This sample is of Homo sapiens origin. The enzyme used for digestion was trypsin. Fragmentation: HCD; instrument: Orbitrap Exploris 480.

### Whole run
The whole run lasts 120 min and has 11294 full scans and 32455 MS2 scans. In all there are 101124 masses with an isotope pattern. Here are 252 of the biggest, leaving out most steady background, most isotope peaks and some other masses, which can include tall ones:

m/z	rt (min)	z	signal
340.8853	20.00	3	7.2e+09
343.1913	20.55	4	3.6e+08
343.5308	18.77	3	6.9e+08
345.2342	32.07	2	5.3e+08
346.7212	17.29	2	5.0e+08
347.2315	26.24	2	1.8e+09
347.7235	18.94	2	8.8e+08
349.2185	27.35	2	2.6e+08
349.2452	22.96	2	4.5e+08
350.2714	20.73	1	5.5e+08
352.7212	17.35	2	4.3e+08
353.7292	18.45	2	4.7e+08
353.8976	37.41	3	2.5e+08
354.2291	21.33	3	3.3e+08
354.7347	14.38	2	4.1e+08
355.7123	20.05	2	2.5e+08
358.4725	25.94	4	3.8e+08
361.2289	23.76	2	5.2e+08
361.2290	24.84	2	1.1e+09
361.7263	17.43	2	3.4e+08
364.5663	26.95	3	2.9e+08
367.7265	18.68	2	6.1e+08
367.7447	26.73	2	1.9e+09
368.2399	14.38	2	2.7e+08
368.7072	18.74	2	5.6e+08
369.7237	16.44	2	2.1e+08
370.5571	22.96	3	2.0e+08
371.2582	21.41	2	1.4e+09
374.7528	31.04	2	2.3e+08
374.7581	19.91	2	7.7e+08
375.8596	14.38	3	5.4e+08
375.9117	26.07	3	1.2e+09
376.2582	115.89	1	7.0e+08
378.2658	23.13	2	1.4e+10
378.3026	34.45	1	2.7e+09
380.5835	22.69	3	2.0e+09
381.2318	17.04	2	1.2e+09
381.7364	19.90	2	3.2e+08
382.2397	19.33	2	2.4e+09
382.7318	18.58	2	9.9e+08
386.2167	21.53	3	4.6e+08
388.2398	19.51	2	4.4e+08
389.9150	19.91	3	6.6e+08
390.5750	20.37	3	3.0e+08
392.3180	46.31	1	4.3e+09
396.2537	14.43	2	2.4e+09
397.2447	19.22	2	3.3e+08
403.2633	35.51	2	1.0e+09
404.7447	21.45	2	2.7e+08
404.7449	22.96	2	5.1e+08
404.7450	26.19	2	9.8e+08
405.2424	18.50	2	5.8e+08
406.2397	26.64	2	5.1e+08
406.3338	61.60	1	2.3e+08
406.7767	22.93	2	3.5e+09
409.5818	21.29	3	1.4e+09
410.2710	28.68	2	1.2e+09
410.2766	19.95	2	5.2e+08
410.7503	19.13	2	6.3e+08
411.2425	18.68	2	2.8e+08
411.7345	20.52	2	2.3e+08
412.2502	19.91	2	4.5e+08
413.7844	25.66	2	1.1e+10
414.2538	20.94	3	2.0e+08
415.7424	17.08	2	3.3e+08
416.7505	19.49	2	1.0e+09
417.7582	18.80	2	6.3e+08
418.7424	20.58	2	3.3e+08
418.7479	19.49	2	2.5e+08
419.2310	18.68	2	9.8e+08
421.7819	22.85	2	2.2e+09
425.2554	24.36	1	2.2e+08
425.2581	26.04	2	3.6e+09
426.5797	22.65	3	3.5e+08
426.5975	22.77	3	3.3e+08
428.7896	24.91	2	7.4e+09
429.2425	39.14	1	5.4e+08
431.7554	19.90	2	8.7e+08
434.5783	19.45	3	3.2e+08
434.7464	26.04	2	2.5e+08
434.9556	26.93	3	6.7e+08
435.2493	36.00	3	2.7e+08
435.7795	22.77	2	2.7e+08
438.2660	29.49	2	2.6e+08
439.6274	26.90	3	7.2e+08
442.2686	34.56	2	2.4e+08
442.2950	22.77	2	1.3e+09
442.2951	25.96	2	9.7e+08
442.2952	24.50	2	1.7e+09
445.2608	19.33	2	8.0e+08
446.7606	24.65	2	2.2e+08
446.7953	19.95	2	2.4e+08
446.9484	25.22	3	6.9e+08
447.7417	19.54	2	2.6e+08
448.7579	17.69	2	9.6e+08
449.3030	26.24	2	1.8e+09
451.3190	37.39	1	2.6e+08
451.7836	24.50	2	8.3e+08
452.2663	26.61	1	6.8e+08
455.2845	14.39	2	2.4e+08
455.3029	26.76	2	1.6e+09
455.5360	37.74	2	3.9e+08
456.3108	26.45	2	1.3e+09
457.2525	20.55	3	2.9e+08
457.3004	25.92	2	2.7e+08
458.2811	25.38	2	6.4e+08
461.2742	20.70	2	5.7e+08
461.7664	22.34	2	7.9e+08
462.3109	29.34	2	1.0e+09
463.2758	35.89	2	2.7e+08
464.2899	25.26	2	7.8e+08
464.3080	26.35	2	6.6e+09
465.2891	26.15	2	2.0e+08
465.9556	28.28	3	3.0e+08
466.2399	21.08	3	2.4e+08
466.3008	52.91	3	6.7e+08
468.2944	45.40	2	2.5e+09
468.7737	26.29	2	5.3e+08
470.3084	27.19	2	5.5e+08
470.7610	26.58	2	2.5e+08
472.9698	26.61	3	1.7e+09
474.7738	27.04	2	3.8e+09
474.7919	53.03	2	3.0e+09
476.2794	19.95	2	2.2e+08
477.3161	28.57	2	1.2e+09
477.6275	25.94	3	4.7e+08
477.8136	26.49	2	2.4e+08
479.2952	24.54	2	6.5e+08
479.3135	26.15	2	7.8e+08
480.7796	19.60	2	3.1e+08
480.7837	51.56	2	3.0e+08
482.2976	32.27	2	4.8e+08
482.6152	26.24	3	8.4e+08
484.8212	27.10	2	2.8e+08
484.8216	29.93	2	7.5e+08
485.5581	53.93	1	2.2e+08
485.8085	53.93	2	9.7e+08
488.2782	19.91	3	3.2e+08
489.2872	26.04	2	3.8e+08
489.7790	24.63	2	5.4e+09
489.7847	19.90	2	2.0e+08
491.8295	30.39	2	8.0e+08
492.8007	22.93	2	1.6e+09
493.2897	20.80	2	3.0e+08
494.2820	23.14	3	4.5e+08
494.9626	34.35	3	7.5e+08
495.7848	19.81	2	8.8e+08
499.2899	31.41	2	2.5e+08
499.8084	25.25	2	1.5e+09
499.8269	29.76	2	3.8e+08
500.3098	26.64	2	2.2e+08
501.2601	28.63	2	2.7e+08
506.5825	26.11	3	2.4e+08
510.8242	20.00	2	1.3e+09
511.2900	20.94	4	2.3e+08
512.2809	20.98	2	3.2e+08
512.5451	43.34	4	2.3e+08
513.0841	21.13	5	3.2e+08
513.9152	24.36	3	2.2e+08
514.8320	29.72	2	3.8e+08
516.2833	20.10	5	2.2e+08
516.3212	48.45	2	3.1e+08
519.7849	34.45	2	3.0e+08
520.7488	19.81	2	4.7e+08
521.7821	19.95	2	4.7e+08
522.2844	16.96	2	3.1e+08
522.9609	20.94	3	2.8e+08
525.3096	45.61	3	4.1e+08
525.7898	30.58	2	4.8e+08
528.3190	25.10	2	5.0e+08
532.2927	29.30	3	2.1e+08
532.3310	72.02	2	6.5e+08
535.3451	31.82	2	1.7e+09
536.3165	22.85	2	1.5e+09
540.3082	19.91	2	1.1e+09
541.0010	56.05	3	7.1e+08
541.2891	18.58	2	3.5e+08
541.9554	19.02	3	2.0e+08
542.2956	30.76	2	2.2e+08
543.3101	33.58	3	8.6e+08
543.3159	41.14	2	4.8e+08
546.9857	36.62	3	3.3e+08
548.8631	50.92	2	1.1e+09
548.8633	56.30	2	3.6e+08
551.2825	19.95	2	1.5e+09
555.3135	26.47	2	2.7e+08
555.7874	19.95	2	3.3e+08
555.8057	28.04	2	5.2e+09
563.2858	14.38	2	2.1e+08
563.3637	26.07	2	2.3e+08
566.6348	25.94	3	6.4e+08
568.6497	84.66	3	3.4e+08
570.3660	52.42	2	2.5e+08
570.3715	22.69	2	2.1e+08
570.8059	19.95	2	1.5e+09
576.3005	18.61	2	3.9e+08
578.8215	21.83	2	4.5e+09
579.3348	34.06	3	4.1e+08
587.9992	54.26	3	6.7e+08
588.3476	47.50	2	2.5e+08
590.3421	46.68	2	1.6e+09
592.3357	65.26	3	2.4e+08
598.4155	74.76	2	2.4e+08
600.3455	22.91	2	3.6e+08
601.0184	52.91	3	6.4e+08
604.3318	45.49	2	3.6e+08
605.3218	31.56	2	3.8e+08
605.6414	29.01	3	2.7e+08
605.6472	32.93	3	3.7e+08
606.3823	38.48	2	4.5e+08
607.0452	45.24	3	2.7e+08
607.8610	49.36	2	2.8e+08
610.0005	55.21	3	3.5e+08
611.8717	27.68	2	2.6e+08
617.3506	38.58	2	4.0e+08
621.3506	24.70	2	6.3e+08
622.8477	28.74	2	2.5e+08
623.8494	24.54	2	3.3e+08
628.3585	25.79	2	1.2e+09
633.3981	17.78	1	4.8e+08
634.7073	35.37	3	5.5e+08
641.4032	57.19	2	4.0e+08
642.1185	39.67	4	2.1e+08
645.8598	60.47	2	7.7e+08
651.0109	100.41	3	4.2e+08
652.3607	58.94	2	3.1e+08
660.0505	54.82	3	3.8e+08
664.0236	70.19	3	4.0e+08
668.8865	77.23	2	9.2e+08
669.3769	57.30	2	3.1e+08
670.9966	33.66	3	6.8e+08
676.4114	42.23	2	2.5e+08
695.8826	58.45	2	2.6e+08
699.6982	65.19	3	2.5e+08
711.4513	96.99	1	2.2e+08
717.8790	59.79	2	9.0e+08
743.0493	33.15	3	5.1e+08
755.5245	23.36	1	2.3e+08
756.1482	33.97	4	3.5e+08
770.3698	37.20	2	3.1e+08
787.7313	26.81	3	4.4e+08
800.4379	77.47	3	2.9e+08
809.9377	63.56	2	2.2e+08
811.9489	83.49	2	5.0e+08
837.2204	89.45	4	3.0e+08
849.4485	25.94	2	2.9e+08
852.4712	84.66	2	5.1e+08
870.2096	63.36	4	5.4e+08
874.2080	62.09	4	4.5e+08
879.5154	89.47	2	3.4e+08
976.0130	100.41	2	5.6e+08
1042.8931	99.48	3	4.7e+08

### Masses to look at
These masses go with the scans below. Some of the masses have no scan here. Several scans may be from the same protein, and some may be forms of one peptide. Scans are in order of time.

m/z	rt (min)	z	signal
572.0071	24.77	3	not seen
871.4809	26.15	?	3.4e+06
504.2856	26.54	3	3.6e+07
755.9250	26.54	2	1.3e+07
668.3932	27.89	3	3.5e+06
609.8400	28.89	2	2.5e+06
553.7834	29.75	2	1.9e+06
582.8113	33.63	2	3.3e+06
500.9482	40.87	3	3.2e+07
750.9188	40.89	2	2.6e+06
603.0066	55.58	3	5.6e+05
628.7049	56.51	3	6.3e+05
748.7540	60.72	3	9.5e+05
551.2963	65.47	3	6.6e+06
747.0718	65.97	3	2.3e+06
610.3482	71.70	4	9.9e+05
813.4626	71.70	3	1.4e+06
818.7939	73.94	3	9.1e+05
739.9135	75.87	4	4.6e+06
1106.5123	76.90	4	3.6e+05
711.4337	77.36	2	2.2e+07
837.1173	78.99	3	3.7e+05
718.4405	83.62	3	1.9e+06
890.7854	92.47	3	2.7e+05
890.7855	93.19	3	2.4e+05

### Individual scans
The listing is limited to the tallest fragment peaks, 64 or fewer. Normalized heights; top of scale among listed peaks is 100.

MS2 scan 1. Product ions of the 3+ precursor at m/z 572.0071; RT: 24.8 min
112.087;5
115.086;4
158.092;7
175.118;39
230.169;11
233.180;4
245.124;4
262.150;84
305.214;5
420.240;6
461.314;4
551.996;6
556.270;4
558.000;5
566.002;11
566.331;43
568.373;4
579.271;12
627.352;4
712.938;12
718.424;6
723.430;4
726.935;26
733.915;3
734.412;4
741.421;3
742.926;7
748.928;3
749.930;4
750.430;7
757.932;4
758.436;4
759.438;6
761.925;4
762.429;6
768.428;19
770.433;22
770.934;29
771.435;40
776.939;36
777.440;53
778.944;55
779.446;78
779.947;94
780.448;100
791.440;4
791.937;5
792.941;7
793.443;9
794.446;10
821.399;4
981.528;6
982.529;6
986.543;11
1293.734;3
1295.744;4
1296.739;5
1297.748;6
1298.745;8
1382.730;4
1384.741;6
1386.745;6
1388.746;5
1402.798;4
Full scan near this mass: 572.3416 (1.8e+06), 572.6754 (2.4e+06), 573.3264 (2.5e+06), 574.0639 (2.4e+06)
Peptide call: (tmtpro)-RK(tmtpro)LESTESR [almost certain]
Protein: Prelamin-A/C (LMNA, P02545)
Fragment assignments:
175.118 y1
262.150 y2
579.271 y5
821.399 y7
627.352 y8^2
461.314 b1
568.373 b4^2
726.935 b7^2
158.092 y1-17
245.124 y2-17
718.424 b7-17^2
566.002 parent-18^3
566.331 parent-17^3
112.087 imm R-17
305.214 intact tag

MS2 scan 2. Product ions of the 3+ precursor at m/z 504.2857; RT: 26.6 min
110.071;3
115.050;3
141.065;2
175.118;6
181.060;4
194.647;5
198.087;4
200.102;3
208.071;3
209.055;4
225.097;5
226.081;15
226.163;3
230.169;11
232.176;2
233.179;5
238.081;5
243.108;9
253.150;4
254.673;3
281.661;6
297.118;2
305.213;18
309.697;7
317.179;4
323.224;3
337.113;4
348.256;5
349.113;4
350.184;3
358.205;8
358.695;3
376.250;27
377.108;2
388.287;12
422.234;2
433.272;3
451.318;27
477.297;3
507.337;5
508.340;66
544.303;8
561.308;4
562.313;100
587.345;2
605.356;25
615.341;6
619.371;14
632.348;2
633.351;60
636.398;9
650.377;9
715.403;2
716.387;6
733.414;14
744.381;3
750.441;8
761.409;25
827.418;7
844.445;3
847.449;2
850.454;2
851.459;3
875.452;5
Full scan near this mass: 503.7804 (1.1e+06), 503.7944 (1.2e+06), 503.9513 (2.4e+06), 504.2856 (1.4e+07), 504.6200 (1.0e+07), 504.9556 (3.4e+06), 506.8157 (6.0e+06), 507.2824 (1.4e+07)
Peptide call: (tmtpro)-AEGAQNQGK(tmtpro) [almost certain]
Protein: Ribosome-binding protein 1 (RRBP1, Q9P2E9)
Fragment assignments:
451.318 y1
226.163 y1^2
508.340 y2
254.673 y2^2
636.398 y3
750.441 y4
376.250 b1
562.313 b3
633.351 b4
761.409 b5
875.452 b6
619.371 y3-17
733.414 y4-17
544.303 b3-18
615.341 b4-18
744.381 b5-17
348.256 a1
477.297 a2
605.356 a4
200.102 int AQ
243.108 int QN
305.213 intact tag

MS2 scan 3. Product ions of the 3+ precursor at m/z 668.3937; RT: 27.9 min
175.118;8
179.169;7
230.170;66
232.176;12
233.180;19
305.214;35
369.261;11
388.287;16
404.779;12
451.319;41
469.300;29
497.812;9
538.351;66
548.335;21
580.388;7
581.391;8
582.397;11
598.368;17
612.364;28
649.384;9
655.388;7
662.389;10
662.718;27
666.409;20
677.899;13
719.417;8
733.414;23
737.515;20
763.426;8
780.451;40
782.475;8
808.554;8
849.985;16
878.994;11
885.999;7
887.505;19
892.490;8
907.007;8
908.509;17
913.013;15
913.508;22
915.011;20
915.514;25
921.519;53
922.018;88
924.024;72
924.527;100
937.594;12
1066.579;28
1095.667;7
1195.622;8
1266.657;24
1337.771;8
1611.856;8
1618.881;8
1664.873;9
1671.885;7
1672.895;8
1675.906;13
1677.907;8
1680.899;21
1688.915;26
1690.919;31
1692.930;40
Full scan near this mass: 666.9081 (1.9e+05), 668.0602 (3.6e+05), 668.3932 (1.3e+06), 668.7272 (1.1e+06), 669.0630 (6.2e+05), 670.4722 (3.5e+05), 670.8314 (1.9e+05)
Peptide call: (tmtpro)-K(tmtpro)AEGTQNQSK(tmtpro) [almost certain]
Protein: Ribosome-binding protein 1 (RRBP1, Q9P2E9)
Fragment assignments:
451.319 y1
538.351 y2
666.409 y3
780.451 y4
908.509 y5
1066.579 y7
1195.622 y8
1266.657 y9
737.515 b1
369.261 b1^2
808.554 b2
404.779 b2^2
937.594 b3
469.300 b3^2
497.812 b4^2
1095.667 b5
548.335 b5^2
612.364 b6^2
1337.771 b7
733.414 b8^2
649.384 y3-17
763.426 y4-17
662.389 parent-18^3
662.718 parent-17^3
305.214 intact tag

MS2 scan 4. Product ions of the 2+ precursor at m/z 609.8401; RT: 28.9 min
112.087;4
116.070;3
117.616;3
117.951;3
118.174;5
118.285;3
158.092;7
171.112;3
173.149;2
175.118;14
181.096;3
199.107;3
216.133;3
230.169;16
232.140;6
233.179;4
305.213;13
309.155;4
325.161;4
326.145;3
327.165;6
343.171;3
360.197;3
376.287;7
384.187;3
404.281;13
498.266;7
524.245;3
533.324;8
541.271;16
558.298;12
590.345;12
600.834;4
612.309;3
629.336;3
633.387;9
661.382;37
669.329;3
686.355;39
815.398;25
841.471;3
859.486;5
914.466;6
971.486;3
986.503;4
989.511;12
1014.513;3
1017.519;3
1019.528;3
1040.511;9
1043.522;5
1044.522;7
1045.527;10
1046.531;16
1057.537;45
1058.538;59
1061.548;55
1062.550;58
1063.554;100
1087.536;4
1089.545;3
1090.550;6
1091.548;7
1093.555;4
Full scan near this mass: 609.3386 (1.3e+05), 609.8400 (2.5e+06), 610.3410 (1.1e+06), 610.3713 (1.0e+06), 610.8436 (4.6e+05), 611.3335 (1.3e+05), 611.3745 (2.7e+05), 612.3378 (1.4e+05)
Peptide call: (tmtpro)-VEGAPTQGR [almost certain]
Protein: Ribosome-binding protein 1 (RRBP1, Q9P2E9)
Fragment assignments:
175.118 y1
232.140 y2
360.197 y3
558.298 y5
629.336 y6
686.355 y7
815.398 y8
404.281 b1
533.324 b2
590.345 b3
661.382 b4
859.486 b6
158.092 y1-17
343.171 y3-17
541.271 y5-17
612.309 y6-17
669.329 y7-17
841.471 b6-18
376.287 a1
633.387 a4
600.834 parent-18^2
309.155 int PTQ-18
327.165 int PTQ
384.187 int PTQG
112.087 imm R-17
305.213 intact tag

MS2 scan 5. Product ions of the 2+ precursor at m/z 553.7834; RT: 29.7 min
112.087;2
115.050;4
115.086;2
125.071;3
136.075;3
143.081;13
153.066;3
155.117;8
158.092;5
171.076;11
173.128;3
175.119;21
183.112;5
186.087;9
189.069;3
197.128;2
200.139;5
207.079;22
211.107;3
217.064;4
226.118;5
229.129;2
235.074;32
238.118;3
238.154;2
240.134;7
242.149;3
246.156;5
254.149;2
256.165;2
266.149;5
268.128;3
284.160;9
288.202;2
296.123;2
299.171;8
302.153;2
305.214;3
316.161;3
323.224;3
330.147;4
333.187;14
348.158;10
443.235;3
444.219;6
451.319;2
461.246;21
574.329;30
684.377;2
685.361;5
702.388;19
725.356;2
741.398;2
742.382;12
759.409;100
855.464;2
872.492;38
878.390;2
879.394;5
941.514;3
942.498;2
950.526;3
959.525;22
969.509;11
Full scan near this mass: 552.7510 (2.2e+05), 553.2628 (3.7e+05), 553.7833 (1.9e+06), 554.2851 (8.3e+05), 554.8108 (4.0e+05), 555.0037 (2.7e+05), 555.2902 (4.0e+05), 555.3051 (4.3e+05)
Peptide call: M(ox)SLGQLQSAR [almost certain]
Protein: LIM and cysteine-rich domains protein 1 (LMCD1, Q9NZU5)
Fragment assignments:
175.119 y1
246.156 y2
333.187 y3
461.246 y4
574.329 y5
702.388 y6
759.409 y7
872.492 y8
959.525 y9
235.074 b2
348.158 b3
158.092 y1-17
229.129 y2-17
316.161 y3-17
443.235 y4-18
444.219 y4-17
684.377 y6-18
685.361 y6-17
741.398 y7-18
742.382 y7-17
855.464 y8-17
941.514 y9-18
942.498 y9-17
171.076 b2-64
217.064 b2-18
284.160 b3-64
330.147 b3-18
207.079 a2
186.087 int GQ
242.149 int QL
299.171 int LGQ
112.087 imm R-17

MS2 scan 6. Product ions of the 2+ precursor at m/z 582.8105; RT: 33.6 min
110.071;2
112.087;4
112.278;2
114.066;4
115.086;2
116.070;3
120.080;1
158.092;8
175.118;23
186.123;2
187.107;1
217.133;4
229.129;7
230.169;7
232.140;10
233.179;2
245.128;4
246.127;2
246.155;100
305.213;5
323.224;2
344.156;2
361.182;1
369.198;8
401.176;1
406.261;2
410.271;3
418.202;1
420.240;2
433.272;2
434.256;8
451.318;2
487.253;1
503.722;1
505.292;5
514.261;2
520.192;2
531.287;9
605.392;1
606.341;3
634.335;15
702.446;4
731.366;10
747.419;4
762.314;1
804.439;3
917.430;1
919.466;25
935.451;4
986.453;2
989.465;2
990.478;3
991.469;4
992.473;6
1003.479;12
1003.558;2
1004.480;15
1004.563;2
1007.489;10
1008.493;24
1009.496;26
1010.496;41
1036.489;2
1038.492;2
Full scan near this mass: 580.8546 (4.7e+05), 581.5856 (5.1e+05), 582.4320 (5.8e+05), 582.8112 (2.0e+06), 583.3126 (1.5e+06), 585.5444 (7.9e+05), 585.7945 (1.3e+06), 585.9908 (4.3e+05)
Peptide call: (tmtpro)-EAELGDAR [almost certain]
Protein: Prelamin-A/C (LMNA, P02545)
Fragment assignments:
175.118 y1
246.155 y2
361.182 y3
418.202 y4
531.287 y5
731.366 y7
434.256 b1
505.292 b2
634.335 b3
747.419 b4
804.439 b5
919.466 b6
158.092 y1-17
229.129 y2-17
344.156 y3-17
401.176 y4-17
514.261 y5-17
406.261 a1
606.341 a3
112.087 imm R-17
305.213 intact tag

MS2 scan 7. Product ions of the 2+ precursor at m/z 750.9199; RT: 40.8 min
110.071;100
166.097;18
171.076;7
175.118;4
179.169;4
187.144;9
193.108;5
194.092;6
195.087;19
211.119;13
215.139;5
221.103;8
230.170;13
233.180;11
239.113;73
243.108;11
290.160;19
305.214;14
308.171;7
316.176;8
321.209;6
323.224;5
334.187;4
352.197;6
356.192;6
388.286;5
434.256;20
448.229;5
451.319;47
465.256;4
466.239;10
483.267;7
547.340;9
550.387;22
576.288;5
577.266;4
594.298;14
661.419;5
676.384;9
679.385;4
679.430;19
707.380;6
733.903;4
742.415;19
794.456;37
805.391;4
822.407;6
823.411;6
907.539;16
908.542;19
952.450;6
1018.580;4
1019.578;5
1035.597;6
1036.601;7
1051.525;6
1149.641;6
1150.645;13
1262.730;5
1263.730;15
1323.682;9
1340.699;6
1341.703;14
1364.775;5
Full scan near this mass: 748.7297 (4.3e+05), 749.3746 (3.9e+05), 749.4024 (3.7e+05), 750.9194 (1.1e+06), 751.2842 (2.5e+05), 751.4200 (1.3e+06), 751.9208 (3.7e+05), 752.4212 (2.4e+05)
Peptide call: HTLNQIDEVK(tmtpro) [almost certain]
Protein: Alpha-2-HS-glycoprotein (AHSG, P02765)
Fragment assignments:
451.319 y1
550.387 y2
679.430 y3
794.456 y4
907.539 y5
1035.597 y6
1149.641 y7
1262.730 y8
239.113 b2
352.197 b3
466.239 b4
594.298 b5
707.380 b6
822.407 b7
661.419 y3-18
1018.580 y6-17
221.103 b2-18
334.187 b3-18
448.229 b4-18
576.288 b5-18
577.266 b5-17
211.119 a2
679.385 a6
187.144 int TL-28
215.139 int TL
243.108 int NQ
356.192 int LNQ
110.071 imm H
305.214 intact tag
823.411 b7 iso1
1019.578 y6-17 iso1
1036.601 y6 iso1

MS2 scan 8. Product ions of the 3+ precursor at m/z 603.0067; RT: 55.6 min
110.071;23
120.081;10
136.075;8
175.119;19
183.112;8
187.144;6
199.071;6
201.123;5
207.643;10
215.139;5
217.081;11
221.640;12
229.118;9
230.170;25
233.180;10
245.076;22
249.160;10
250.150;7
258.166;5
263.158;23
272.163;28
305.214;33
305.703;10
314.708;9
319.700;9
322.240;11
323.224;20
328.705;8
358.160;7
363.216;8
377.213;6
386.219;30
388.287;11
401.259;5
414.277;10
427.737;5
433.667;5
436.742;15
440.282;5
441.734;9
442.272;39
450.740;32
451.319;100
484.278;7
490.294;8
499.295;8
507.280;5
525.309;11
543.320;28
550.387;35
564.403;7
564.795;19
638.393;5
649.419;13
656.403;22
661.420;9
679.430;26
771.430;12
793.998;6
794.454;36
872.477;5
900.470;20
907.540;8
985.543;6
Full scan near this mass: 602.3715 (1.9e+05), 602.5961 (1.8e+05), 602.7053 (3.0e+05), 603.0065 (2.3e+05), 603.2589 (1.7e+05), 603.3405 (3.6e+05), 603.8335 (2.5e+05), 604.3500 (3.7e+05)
Compared with scan 7, this peptide measures about 306.17 Da heavier. Shared peaks include that scan's y1, y2, y3, y4 and y5. Shifted by that mass: that scan's b5 to 900.470.
Peptide call: (tmtpro)-HTLN(deam)Q(deam)IDEVK(tmtpro) [almost certain]
Protein: Alpha-2-HS-glycoprotein (AHSG, P02765)
Fragment assignments:
451.319 y1
550.387 y2
679.430 y3
794.454 y4
907.540 y5
442.272 b1
221.640 b1^2
543.320 b2
272.163 b2^2
656.403 b3
328.705 b3^2
771.430 b4
386.219 b4^2
900.470 b5
450.740 b5^2
507.280 b6^2
564.795 b7^2
661.420 y3-18
525.309 b2-18
263.158 b2-18^2
638.393 b3-18
319.700 b3-18^2
377.213 b4-18^2
441.734 b5-18^2
414.277 a1
872.477 a5
187.144 int TL-28
201.123 int LN(deam)-28
215.139 int TL
217.081 int N(deam)Q(deam)-28
229.118 int LN(deam)
245.076 int N(deam)Q(deam)
358.160 int LN(deam)Q(deam)
110.071 imm H
305.214 intact tag

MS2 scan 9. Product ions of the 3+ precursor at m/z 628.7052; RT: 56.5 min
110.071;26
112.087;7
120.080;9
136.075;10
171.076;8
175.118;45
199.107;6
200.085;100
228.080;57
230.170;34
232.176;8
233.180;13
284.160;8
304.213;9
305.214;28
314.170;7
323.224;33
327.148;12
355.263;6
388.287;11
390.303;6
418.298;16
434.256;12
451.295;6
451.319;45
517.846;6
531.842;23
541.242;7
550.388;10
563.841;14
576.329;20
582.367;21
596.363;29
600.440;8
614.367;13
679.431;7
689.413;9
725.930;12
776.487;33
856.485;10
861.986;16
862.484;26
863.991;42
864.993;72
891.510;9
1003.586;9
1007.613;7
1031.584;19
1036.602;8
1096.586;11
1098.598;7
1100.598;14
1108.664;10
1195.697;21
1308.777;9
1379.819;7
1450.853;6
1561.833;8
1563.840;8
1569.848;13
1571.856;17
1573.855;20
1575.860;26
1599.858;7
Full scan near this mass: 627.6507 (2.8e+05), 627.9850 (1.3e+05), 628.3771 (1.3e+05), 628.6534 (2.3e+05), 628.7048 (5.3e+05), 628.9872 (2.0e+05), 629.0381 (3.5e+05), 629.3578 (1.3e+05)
Peptide call: (tmtpro)-EAALSTALSEK(tmtpro)R [highly likely]
Protein: Prelamin-A/C (LMNA, P02545)
Fragment assignments:
175.118 y1
304.213 y2^2
1007.613 y6
1108.664 y7
1195.697 y8
1308.777 y9
1379.819 y10
1450.853 y11
725.930 y11^2
434.256 b1
576.329 b3
689.413 b4
112.087 imm R-17
305.214 intact tag

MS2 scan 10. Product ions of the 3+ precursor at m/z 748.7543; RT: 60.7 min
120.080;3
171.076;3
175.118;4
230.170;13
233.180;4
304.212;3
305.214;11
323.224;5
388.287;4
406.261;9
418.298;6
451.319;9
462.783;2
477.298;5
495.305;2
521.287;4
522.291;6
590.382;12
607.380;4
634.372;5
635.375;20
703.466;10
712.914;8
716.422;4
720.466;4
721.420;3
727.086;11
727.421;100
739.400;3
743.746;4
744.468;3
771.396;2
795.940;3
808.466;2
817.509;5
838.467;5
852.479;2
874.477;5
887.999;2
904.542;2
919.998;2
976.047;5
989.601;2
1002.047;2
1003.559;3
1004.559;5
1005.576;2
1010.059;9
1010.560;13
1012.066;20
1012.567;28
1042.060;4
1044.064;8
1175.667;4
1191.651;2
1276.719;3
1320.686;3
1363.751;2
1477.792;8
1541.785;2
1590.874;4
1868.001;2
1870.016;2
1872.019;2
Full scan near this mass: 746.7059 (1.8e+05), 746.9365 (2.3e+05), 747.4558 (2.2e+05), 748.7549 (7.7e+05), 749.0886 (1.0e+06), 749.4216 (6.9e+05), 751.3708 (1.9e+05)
Peptide call: (tmtpro)-TALINSTGEEVAM(ox)RK(tmtpro) [almost certain]
Protein: Prelamin-A/C (LMNA, P02545)
Fragment assignments:
451.319 y1
304.212 y2^2
462.783 y5^2
1541.785 y11
771.396 y11^2
919.998 y14^2
406.261 b1
477.298 b2
590.382 b3
703.466 b4
817.509 b5
904.542 b6
1191.651 b9
1320.686 b10
808.466 y4-17
989.601 y6-64
1175.667 y8-64
1276.719 y9-64
1363.751 y10-64
1477.792 y11-64
739.400 y11-64^2
1590.874 y12-64
887.999 y14-64^2
727.421 parent-64^3
305.214 intact tag

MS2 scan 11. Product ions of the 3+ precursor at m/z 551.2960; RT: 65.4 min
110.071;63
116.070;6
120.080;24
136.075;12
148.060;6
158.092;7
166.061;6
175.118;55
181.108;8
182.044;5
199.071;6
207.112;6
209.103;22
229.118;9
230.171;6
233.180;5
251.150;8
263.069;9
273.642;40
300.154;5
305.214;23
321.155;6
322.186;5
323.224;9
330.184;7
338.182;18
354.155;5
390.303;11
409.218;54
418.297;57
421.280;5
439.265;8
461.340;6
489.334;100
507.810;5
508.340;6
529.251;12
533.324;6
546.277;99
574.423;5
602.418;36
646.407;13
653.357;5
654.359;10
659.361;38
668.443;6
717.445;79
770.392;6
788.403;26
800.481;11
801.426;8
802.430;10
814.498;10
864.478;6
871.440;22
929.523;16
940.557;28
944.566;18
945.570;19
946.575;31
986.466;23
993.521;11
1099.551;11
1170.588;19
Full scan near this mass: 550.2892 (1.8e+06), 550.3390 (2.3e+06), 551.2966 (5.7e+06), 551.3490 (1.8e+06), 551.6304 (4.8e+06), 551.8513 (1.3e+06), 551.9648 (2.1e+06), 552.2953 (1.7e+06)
Peptide call: (tmtpro)-LALDM(ox)EIHAYR [almost certain]
Protein: Prelamin-A/C (LMNA, P02545)
Fragment assignments:
175.118 y1
338.182 y2
409.218 y3
546.277 y4
273.642 y4^2
659.361 y5
330.184 y5^2
788.403 y6
418.297 b1
489.334 b2
602.418 b3
717.445 b4
864.478 b5
993.521 b6
158.092 y1-17
321.155 y2-17
529.251 y4-17
770.392 y6-18
871.440 y7-64
986.466 y8-64
1099.551 y9-64
1170.588 y10-64
800.481 b5-64
929.523 b6-64
390.303 a1
461.340 a2
574.423 a3
181.108 int HA-28
209.103 int HA
229.118 int LD
251.150 int IH
263.069 int DM(ox)
300.154 int ALD
322.186 int IHA
110.071 imm H
136.075 imm Y
305.214 intact tag

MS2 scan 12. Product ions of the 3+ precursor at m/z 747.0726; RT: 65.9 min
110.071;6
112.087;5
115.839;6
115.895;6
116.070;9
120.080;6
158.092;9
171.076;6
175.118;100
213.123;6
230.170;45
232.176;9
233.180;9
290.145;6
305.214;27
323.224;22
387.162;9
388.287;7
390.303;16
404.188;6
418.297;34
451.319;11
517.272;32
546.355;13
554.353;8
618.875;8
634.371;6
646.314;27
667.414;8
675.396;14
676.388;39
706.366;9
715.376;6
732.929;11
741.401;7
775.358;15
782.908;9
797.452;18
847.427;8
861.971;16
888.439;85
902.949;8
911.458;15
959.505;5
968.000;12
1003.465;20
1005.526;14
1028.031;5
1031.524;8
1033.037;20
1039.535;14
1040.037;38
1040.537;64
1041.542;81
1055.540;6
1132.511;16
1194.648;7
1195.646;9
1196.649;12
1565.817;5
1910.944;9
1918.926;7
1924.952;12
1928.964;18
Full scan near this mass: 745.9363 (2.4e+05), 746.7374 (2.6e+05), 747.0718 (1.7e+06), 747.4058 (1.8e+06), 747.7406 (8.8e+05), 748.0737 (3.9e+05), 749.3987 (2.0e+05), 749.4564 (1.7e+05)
Peptide call: (tmtpro)-LQEK(tmtpro)EDLQ(deam)ELNDR [almost certain]
Protein: Prelamin-A/C (LMNA, P02545)
Fragment assignments:
175.118 y1
290.145 y2
404.188 y3
517.272 y4
646.314 y5
775.358 y6
888.439 y7
1003.465 y8
1132.511 y9
782.908 y10^2
847.427 y11^2
911.458 y12^2
418.297 b1
546.355 b2
675.396 b3
554.353 b4^2
618.875 b5^2
676.388 b6^2
732.929 b7^2
797.452 b8^2
861.971 b9^2
158.092 y1-17
387.162 y3-17
902.949 y12-17^2
390.303 a1
741.401 parent-17^3
112.087 imm R-17
305.214 intact tag

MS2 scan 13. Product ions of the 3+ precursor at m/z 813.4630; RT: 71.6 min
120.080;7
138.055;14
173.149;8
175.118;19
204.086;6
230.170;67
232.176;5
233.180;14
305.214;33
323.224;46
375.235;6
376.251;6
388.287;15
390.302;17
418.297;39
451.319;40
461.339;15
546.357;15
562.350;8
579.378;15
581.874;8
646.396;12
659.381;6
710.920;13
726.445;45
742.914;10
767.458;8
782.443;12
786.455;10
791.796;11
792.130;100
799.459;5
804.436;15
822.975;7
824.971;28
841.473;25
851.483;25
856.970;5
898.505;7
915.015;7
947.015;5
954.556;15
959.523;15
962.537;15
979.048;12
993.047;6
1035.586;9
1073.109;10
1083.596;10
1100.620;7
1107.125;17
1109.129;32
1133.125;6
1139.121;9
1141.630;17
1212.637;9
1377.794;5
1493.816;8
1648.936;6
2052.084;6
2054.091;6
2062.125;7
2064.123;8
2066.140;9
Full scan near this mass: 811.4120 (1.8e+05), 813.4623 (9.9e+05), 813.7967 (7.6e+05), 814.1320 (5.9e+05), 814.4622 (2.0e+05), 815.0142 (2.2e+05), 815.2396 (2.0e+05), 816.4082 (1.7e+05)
Peptide call: (tmtpro)-LQTM(ox)K(tmtpro)EELDFQK(tmtpro) [almost certain]
Protein: Prelamin-A/C (LMNA, P02545)
Fragment assignments:
451.319 y1
579.378 y2
726.445 y3
841.473 y4
954.556 y5
1083.596 y6
1212.637 y7
822.975 y8^2
947.015 y10^2
418.297 b1
546.357 b2
742.914 b7^2
799.459 b8^2
856.970 b9^2
562.350 y2-17
915.015 y10-64^2
1648.936 b9-64
390.302 a1
792.130 parent-64^3
120.080 imm F
305.214 intact tag

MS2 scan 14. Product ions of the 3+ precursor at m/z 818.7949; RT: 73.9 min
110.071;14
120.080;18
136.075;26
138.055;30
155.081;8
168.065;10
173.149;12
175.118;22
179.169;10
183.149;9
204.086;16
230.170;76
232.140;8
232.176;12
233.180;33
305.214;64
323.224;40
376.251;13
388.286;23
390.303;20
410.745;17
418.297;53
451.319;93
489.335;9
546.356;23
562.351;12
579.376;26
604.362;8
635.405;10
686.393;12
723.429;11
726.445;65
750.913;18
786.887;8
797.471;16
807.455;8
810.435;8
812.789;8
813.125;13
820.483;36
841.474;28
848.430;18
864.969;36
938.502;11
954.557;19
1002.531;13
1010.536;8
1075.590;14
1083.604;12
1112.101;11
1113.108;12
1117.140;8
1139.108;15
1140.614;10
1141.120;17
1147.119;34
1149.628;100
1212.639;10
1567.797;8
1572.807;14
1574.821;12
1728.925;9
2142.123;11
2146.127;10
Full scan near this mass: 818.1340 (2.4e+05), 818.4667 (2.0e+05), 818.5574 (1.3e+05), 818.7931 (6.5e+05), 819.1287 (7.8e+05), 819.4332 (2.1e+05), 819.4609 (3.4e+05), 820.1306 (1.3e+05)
Relative to scan 13, the neutral mass is about 16.00 Da heavier. Recurring here: that scan's b2, y1, y2, y3, y4, y5, y6 and y7. Shifted by that mass, divided by the ion's charge: that scan's b7^2 to 750.913, b8^2 to 807.455, b9^2 to 864.969.
Peptide call: (tmtpro)-LQTM(diox)K(tmtpro)EELDFQK(tmtpro) [highly likely]
Protein: Prelamin-A/C (LMNA, P02545)
Fragment assignments:
451.319 y1
579.376 y2
726.445 y3
841.474 y4
954.557 y5
1083.604 y6
1212.639 y7
418.297 b1
546.356 b2
810.435 b4
686.393 b6^2
750.913 b7^2
807.455 b8^2
1728.925 b9
864.969 b9^2
938.502 b10^2
1002.531 b11^2
562.351 y2-17
1010.536 y11-17^2
390.303 a1
812.789 parent-18^3
813.125 parent-17^3
120.080 imm F
305.214 intact tag

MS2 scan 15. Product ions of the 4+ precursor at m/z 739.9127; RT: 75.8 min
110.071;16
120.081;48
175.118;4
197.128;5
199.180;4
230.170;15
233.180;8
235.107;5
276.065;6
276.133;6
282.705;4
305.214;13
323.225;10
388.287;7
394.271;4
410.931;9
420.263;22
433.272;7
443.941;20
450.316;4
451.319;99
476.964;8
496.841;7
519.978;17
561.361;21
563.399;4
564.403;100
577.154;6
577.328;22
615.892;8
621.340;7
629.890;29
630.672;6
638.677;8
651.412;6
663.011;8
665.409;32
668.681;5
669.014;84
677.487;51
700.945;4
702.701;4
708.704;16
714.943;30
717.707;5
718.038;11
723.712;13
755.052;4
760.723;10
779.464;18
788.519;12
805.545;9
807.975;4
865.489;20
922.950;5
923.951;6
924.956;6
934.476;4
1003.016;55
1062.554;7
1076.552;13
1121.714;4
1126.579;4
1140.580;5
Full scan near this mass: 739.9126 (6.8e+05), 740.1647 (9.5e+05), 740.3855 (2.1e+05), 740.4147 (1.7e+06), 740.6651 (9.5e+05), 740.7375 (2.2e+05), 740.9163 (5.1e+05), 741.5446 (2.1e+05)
Peptide call: (tmtpro)-QLK(tmtpro)E(me)HAVEGDC(cam)DFQLLK(tmtpro) [more likely than not]
Protein: Alpha-2-HS-glycoprotein (AHSG, P02765), if the peptide is right
Fragment assignments:
451.319 y1
564.403 y2
282.705 y2^2
677.487 y3
805.545 y4
433.272 b1
1121.714 b4
561.361 b4^2
629.890 b5^2
420.263 b5^3
665.409 b6^2
443.941 b6^3
714.943 b7^2
476.964 b7^3
779.464 b8^2
519.978 b8^3
807.975 b9^2
865.489 b10^2
577.328 b10^3
630.672 b11^3
1003.016 b12^2
669.014 b12^3
1076.552 b13^2
718.038 b13^3
1140.580 b14^2
760.723 b14^3
788.519 y4-17
276.065 int DC(cam)
276.133 int FQ
110.071 imm H
120.081 imm F
305.214 intact tag

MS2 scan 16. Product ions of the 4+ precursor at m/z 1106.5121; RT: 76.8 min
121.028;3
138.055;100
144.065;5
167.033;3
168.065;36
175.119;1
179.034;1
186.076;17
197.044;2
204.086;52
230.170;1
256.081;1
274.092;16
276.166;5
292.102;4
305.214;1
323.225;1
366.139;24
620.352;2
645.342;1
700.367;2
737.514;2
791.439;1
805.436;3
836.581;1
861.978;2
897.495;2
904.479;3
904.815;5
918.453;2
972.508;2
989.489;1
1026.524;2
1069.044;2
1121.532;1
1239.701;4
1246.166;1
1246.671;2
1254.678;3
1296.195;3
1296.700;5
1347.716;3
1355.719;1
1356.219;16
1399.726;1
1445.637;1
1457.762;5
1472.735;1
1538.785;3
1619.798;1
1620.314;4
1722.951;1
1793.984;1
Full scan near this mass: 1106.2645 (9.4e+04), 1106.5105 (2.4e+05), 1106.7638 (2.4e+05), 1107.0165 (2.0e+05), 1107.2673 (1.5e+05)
Peptide call: (tmtpro)-K(tmtpro)VC(cam)QDC(cam)PLLAPLN(HexNAc4Hex5NeuAc1)DTR via the M+1 peak [highly likely]
Protein: Alpha-2-HS-glycoprotein (AHSG, P02765)
Fragment assignments:
175.119 y1
276.166 y2
737.514 b1
836.581 b2
1239.701 b5
620.352 b5^2
1399.726 b6
700.367 b6^2
805.436 b8^2
1722.951 b9
861.978 b9^2
1793.984 b10
897.495 b10^2
138.055 HexNAc fragment
144.065 HexNAc fragment
168.065 HexNAc-2H2O
186.076 HexNAc-H2O
204.086 HexNAc
274.092 NeuAc-H2O
292.102 NeuAc
366.139 HexHexNAc
904.479 Y1^3
1254.678 Y0^2
1356.219 Y1^2
1457.762 Y2^2
1538.785 Y3^2
1619.798 Y4^2
305.214 intact tag
904.815 Y1^3 iso1
1620.314 Y4^2 iso1

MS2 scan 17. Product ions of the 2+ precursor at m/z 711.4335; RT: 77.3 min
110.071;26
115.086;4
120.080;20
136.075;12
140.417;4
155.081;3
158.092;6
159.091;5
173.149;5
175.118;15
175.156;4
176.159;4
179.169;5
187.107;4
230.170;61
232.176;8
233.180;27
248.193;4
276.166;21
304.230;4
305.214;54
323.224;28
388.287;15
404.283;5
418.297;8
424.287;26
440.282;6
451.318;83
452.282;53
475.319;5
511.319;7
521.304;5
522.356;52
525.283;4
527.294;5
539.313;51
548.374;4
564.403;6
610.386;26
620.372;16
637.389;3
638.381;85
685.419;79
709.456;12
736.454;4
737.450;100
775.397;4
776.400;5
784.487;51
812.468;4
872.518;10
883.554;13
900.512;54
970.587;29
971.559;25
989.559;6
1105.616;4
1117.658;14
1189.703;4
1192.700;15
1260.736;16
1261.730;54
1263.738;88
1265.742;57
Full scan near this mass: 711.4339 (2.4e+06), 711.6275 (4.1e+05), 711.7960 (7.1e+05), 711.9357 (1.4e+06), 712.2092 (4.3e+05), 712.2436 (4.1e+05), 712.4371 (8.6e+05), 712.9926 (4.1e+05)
Peptide call: (tmtpro)-FSVVYAK(tmtpro) [almost certain]
Protein: Alpha-2-HS-glycoprotein (AHSG, P02765)
Fragment assignments:
451.318 y1
522.356 y2
685.419 y3
784.487 y4
883.554 y5
970.587 y6
452.282 b1
539.313 b2
638.381 b3
737.450 b4
900.512 b5
521.304 b2-18
620.372 b3-18
424.287 a1
511.319 a2
610.386 a3
709.456 a4
872.518 a5
187.107 int SV
120.080 imm F
136.075 imm Y
305.214 intact tag

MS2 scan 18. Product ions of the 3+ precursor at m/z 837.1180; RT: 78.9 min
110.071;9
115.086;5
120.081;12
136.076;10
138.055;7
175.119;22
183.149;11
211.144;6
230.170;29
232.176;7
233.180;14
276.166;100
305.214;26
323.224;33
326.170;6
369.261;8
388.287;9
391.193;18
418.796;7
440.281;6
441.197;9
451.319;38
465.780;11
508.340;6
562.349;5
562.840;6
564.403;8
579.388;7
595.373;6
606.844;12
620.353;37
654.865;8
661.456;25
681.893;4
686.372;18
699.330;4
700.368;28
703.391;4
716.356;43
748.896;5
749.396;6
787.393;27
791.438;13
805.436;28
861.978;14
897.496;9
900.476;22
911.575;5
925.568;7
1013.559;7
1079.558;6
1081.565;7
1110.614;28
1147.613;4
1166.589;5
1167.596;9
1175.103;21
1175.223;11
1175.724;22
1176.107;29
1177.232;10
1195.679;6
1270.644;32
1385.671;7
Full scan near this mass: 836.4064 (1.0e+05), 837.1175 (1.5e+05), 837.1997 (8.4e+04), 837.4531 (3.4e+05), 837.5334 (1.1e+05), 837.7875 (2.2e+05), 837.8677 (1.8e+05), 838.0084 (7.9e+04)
Peptide call: (tmtpro)-K(tmtpro)VC(cam)QDC(cam)PLLAPLN(deam)DTR [almost certain]
Protein: Alpha-2-HS-glycoprotein (AHSG, P02765)
Fragment assignments:
175.119 y1
276.166 y2
391.193 y3
716.356 y6
787.393 y7
900.476 y8
1013.559 y9
1110.614 y10
1270.644 y11
1385.671 y12
369.261 b1^2
418.796 b2^2
562.840 b4^2
620.353 b5^2
700.368 b6^2
748.896 b7^2
805.436 b8^2
861.978 b9^2
897.496 b10^2
699.330 y6-17
183.149 int PL-28
211.144 int PL
326.170 int PLN(deam)
441.197 int PLN(deam)D
305.214 intact tag
749.396 b7^2 iso1

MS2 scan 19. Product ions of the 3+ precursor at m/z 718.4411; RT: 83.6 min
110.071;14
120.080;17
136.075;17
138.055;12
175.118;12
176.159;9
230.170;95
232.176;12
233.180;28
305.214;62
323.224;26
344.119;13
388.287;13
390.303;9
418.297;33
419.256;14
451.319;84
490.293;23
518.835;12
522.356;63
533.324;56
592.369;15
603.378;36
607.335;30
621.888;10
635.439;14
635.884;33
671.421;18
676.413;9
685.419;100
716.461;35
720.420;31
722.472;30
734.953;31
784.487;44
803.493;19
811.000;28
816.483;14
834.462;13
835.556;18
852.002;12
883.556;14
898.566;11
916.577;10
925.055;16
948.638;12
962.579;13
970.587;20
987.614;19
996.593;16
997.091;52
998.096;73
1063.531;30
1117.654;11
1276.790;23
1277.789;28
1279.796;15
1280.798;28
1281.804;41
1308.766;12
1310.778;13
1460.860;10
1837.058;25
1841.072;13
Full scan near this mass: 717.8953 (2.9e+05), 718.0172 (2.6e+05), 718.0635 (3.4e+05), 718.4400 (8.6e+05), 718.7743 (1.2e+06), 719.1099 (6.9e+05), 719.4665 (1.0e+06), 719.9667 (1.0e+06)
Peptide call: unidentified

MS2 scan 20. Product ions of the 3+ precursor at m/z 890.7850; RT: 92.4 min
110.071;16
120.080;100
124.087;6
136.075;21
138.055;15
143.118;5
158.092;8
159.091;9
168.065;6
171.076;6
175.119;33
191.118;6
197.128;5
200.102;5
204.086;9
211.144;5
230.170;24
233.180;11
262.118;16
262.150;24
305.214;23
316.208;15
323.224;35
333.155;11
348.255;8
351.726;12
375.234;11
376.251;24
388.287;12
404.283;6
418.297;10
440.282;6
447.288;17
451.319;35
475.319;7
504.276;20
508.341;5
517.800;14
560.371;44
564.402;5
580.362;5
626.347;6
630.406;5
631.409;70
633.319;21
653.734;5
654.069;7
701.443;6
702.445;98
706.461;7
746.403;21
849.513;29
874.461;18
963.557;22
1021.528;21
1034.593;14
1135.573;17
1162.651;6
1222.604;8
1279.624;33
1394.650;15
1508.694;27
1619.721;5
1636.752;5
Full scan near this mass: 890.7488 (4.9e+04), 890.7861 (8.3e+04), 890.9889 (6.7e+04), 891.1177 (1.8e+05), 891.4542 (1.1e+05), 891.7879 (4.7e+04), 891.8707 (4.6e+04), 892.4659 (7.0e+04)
Peptide call: (tmtpro)-AALAAFNAQNN(deam)GSNFQLEEISR [highly likely]
Protein: Alpha-2-HS-glycoprotein (AHSG, P02765)
Fragment assignments:
175.119 y1
262.150 y2
375.234 y3
504.276 y4
633.319 y5
746.403 y6
874.461 y7
1021.528 y8
1135.573 y9
1222.604 y10
1279.624 y11
1394.650 y12
1508.694 y13
1636.752 y14
376.251 b1
447.288 b2
560.371 b3
631.409 b4
702.445 b5
849.513 b6
963.557 b7
1034.593 b8
1162.651 b9
158.092 y1-17
1619.721 y14-17
348.255 a1
200.102 int AQ
262.118 int FN
333.155 int AFN
120.080 imm F
305.214 intact tag

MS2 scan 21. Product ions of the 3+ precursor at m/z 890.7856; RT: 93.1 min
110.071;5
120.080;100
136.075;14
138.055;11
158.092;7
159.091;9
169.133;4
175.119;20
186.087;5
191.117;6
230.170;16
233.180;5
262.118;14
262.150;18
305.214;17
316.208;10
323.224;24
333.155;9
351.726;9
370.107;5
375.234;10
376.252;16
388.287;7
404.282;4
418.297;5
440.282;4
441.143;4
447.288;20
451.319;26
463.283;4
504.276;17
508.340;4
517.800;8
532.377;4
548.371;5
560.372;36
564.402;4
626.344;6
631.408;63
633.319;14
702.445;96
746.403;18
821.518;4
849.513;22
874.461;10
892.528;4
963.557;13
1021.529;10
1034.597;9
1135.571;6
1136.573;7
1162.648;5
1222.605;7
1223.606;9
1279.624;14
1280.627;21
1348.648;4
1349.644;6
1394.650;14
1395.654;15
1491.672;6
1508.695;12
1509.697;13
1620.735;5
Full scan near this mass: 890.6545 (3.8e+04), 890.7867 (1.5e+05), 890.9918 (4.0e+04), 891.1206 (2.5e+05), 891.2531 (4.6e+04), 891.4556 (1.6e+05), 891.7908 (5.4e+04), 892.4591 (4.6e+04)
The same precursor as scan 20. Shared peaks include scan 20's y6, y7, y8, y9, y10, y11, y12 and y13.
Peptide call: (tmtpro)-AALAAFNAQNN(deam)GSNFQLEEISR [almost certain]
Protein: Alpha-2-HS-glycoprotein (AHSG, P02765)
Fragment assignments:
175.119 y1
262.150 y2
375.234 y3
504.276 y4
633.319 y5
746.403 y6
874.461 y7
1021.529 y8
1135.571 y9
1222.605 y10
1279.624 y11
1394.650 y12
1508.695 y13
376.252 b1
447.288 b2
560.372 b3
631.408 b4
702.445 b5
849.513 b6
963.557 b7
1034.597 b8
1162.648 b9
158.092 y1-17
1491.672 y13-17
532.377 a3
821.518 a6
186.087 int NA
262.118 int FN
333.155 int AFN
120.080 imm F
305.214 intact tag
1136.573 y9 iso1
1223.606 y10 iso1
1280.627 y11 iso1
1395.654 y12 iso1
1509.697 y13 iso1

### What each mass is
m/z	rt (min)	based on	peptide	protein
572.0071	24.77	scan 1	(tmtpro)-RK(tmtpro)LESTESR	LMNA
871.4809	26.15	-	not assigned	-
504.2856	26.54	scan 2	(tmtpro)-AEGAQNQGK(tmtpro)	RRBP1
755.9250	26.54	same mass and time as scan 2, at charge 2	(tmtpro)-AEGAQNQGK(tmtpro)	RRBP1
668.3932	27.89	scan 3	(tmtpro)-K(tmtpro)AEGTQNQSK(tmtpro)	RRBP1
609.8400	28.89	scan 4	(tmtpro)-VEGAPTQGR	RRBP1
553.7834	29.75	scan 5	M(ox)SLGQLQSAR	LMCD1
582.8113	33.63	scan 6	(tmtpro)-EAELGDAR	LMNA
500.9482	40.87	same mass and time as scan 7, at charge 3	HTLNQIDEVK(tmtpro)	AHSG
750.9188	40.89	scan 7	HTLNQIDEVK(tmtpro)	AHSG
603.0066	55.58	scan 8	(tmtpro)-HTLN(deam)Q(deam)IDEVK(tmtpro)	AHSG
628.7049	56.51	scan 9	(tmtpro)-EAALSTALSEK(tmtpro)R	LMNA
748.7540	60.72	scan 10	(tmtpro)-TALINSTGEEVAM(ox)RK(tmtpro)	LMNA
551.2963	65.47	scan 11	(tmtpro)-LALDM(ox)EIHAYR	LMNA
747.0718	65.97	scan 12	(tmtpro)-LQEK(tmtpro)EDLQ(deam)ELNDR	LMNA
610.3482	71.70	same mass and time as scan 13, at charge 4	(tmtpro)-LQTM(ox)K(tmtpro)EELDFQK(tmtpro)	LMNA
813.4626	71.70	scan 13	(tmtpro)-LQTM(ox)K(tmtpro)EELDFQK(tmtpro)	LMNA
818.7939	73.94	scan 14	(tmtpro)-LQTM(diox)K(tmtpro)EELDFQK(tmtpro)	LMNA
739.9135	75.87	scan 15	(tmtpro)-QLK(tmtpro)E(me)HAVEGDC(cam)DFQLLK(tmtpro) (uncertain)	AHSG, if the peptide is right
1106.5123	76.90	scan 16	(tmtpro)-K(tmtpro)VC(cam)QDC(cam)PLLAPLN(HexNAc4Hex5NeuAc1)DTR via the M+1 peak	AHSG
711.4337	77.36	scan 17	(tmtpro)-FSVVYAK(tmtpro)	AHSG
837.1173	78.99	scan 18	(tmtpro)-K(tmtpro)VC(cam)QDC(cam)PLLAPLN(deam)DTR	AHSG
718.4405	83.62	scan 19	not assigned	-
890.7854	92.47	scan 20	(tmtpro)-AALAAFNAQNN(deam)GSNFQLEEISR	AHSG
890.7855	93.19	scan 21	(tmtpro)-AALAAFNAQNN(deam)GSNFQLEEISR	AHSG

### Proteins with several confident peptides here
- Scans 1, 6, 9, 10, 11, 12, 13 and 14: 7 peptides of Prelamin-A/C (LMNA, P02545). These scans cover residues 29-41, 82-89, 145-156, 197-208, 367-377, 419-427 and 528-542 of its 664 residues.
- Scans 2, 3 and 4: 3 peptides of Ribosome-binding protein 1 (RRBP1, Q9P2E9). These scans cover residues 201-210, 262-270 and 282-290 of its 1410 residues.
- Scans 7, 8, 16, 17, 18, 20 and 21: 4 peptides of Alpha-2-HS-glycoprotein (AHSG, P02765). These scans cover residues 58-67, 125-131, 144-159 and 166-187 of its 367 residues. Scan 15 may belong here too.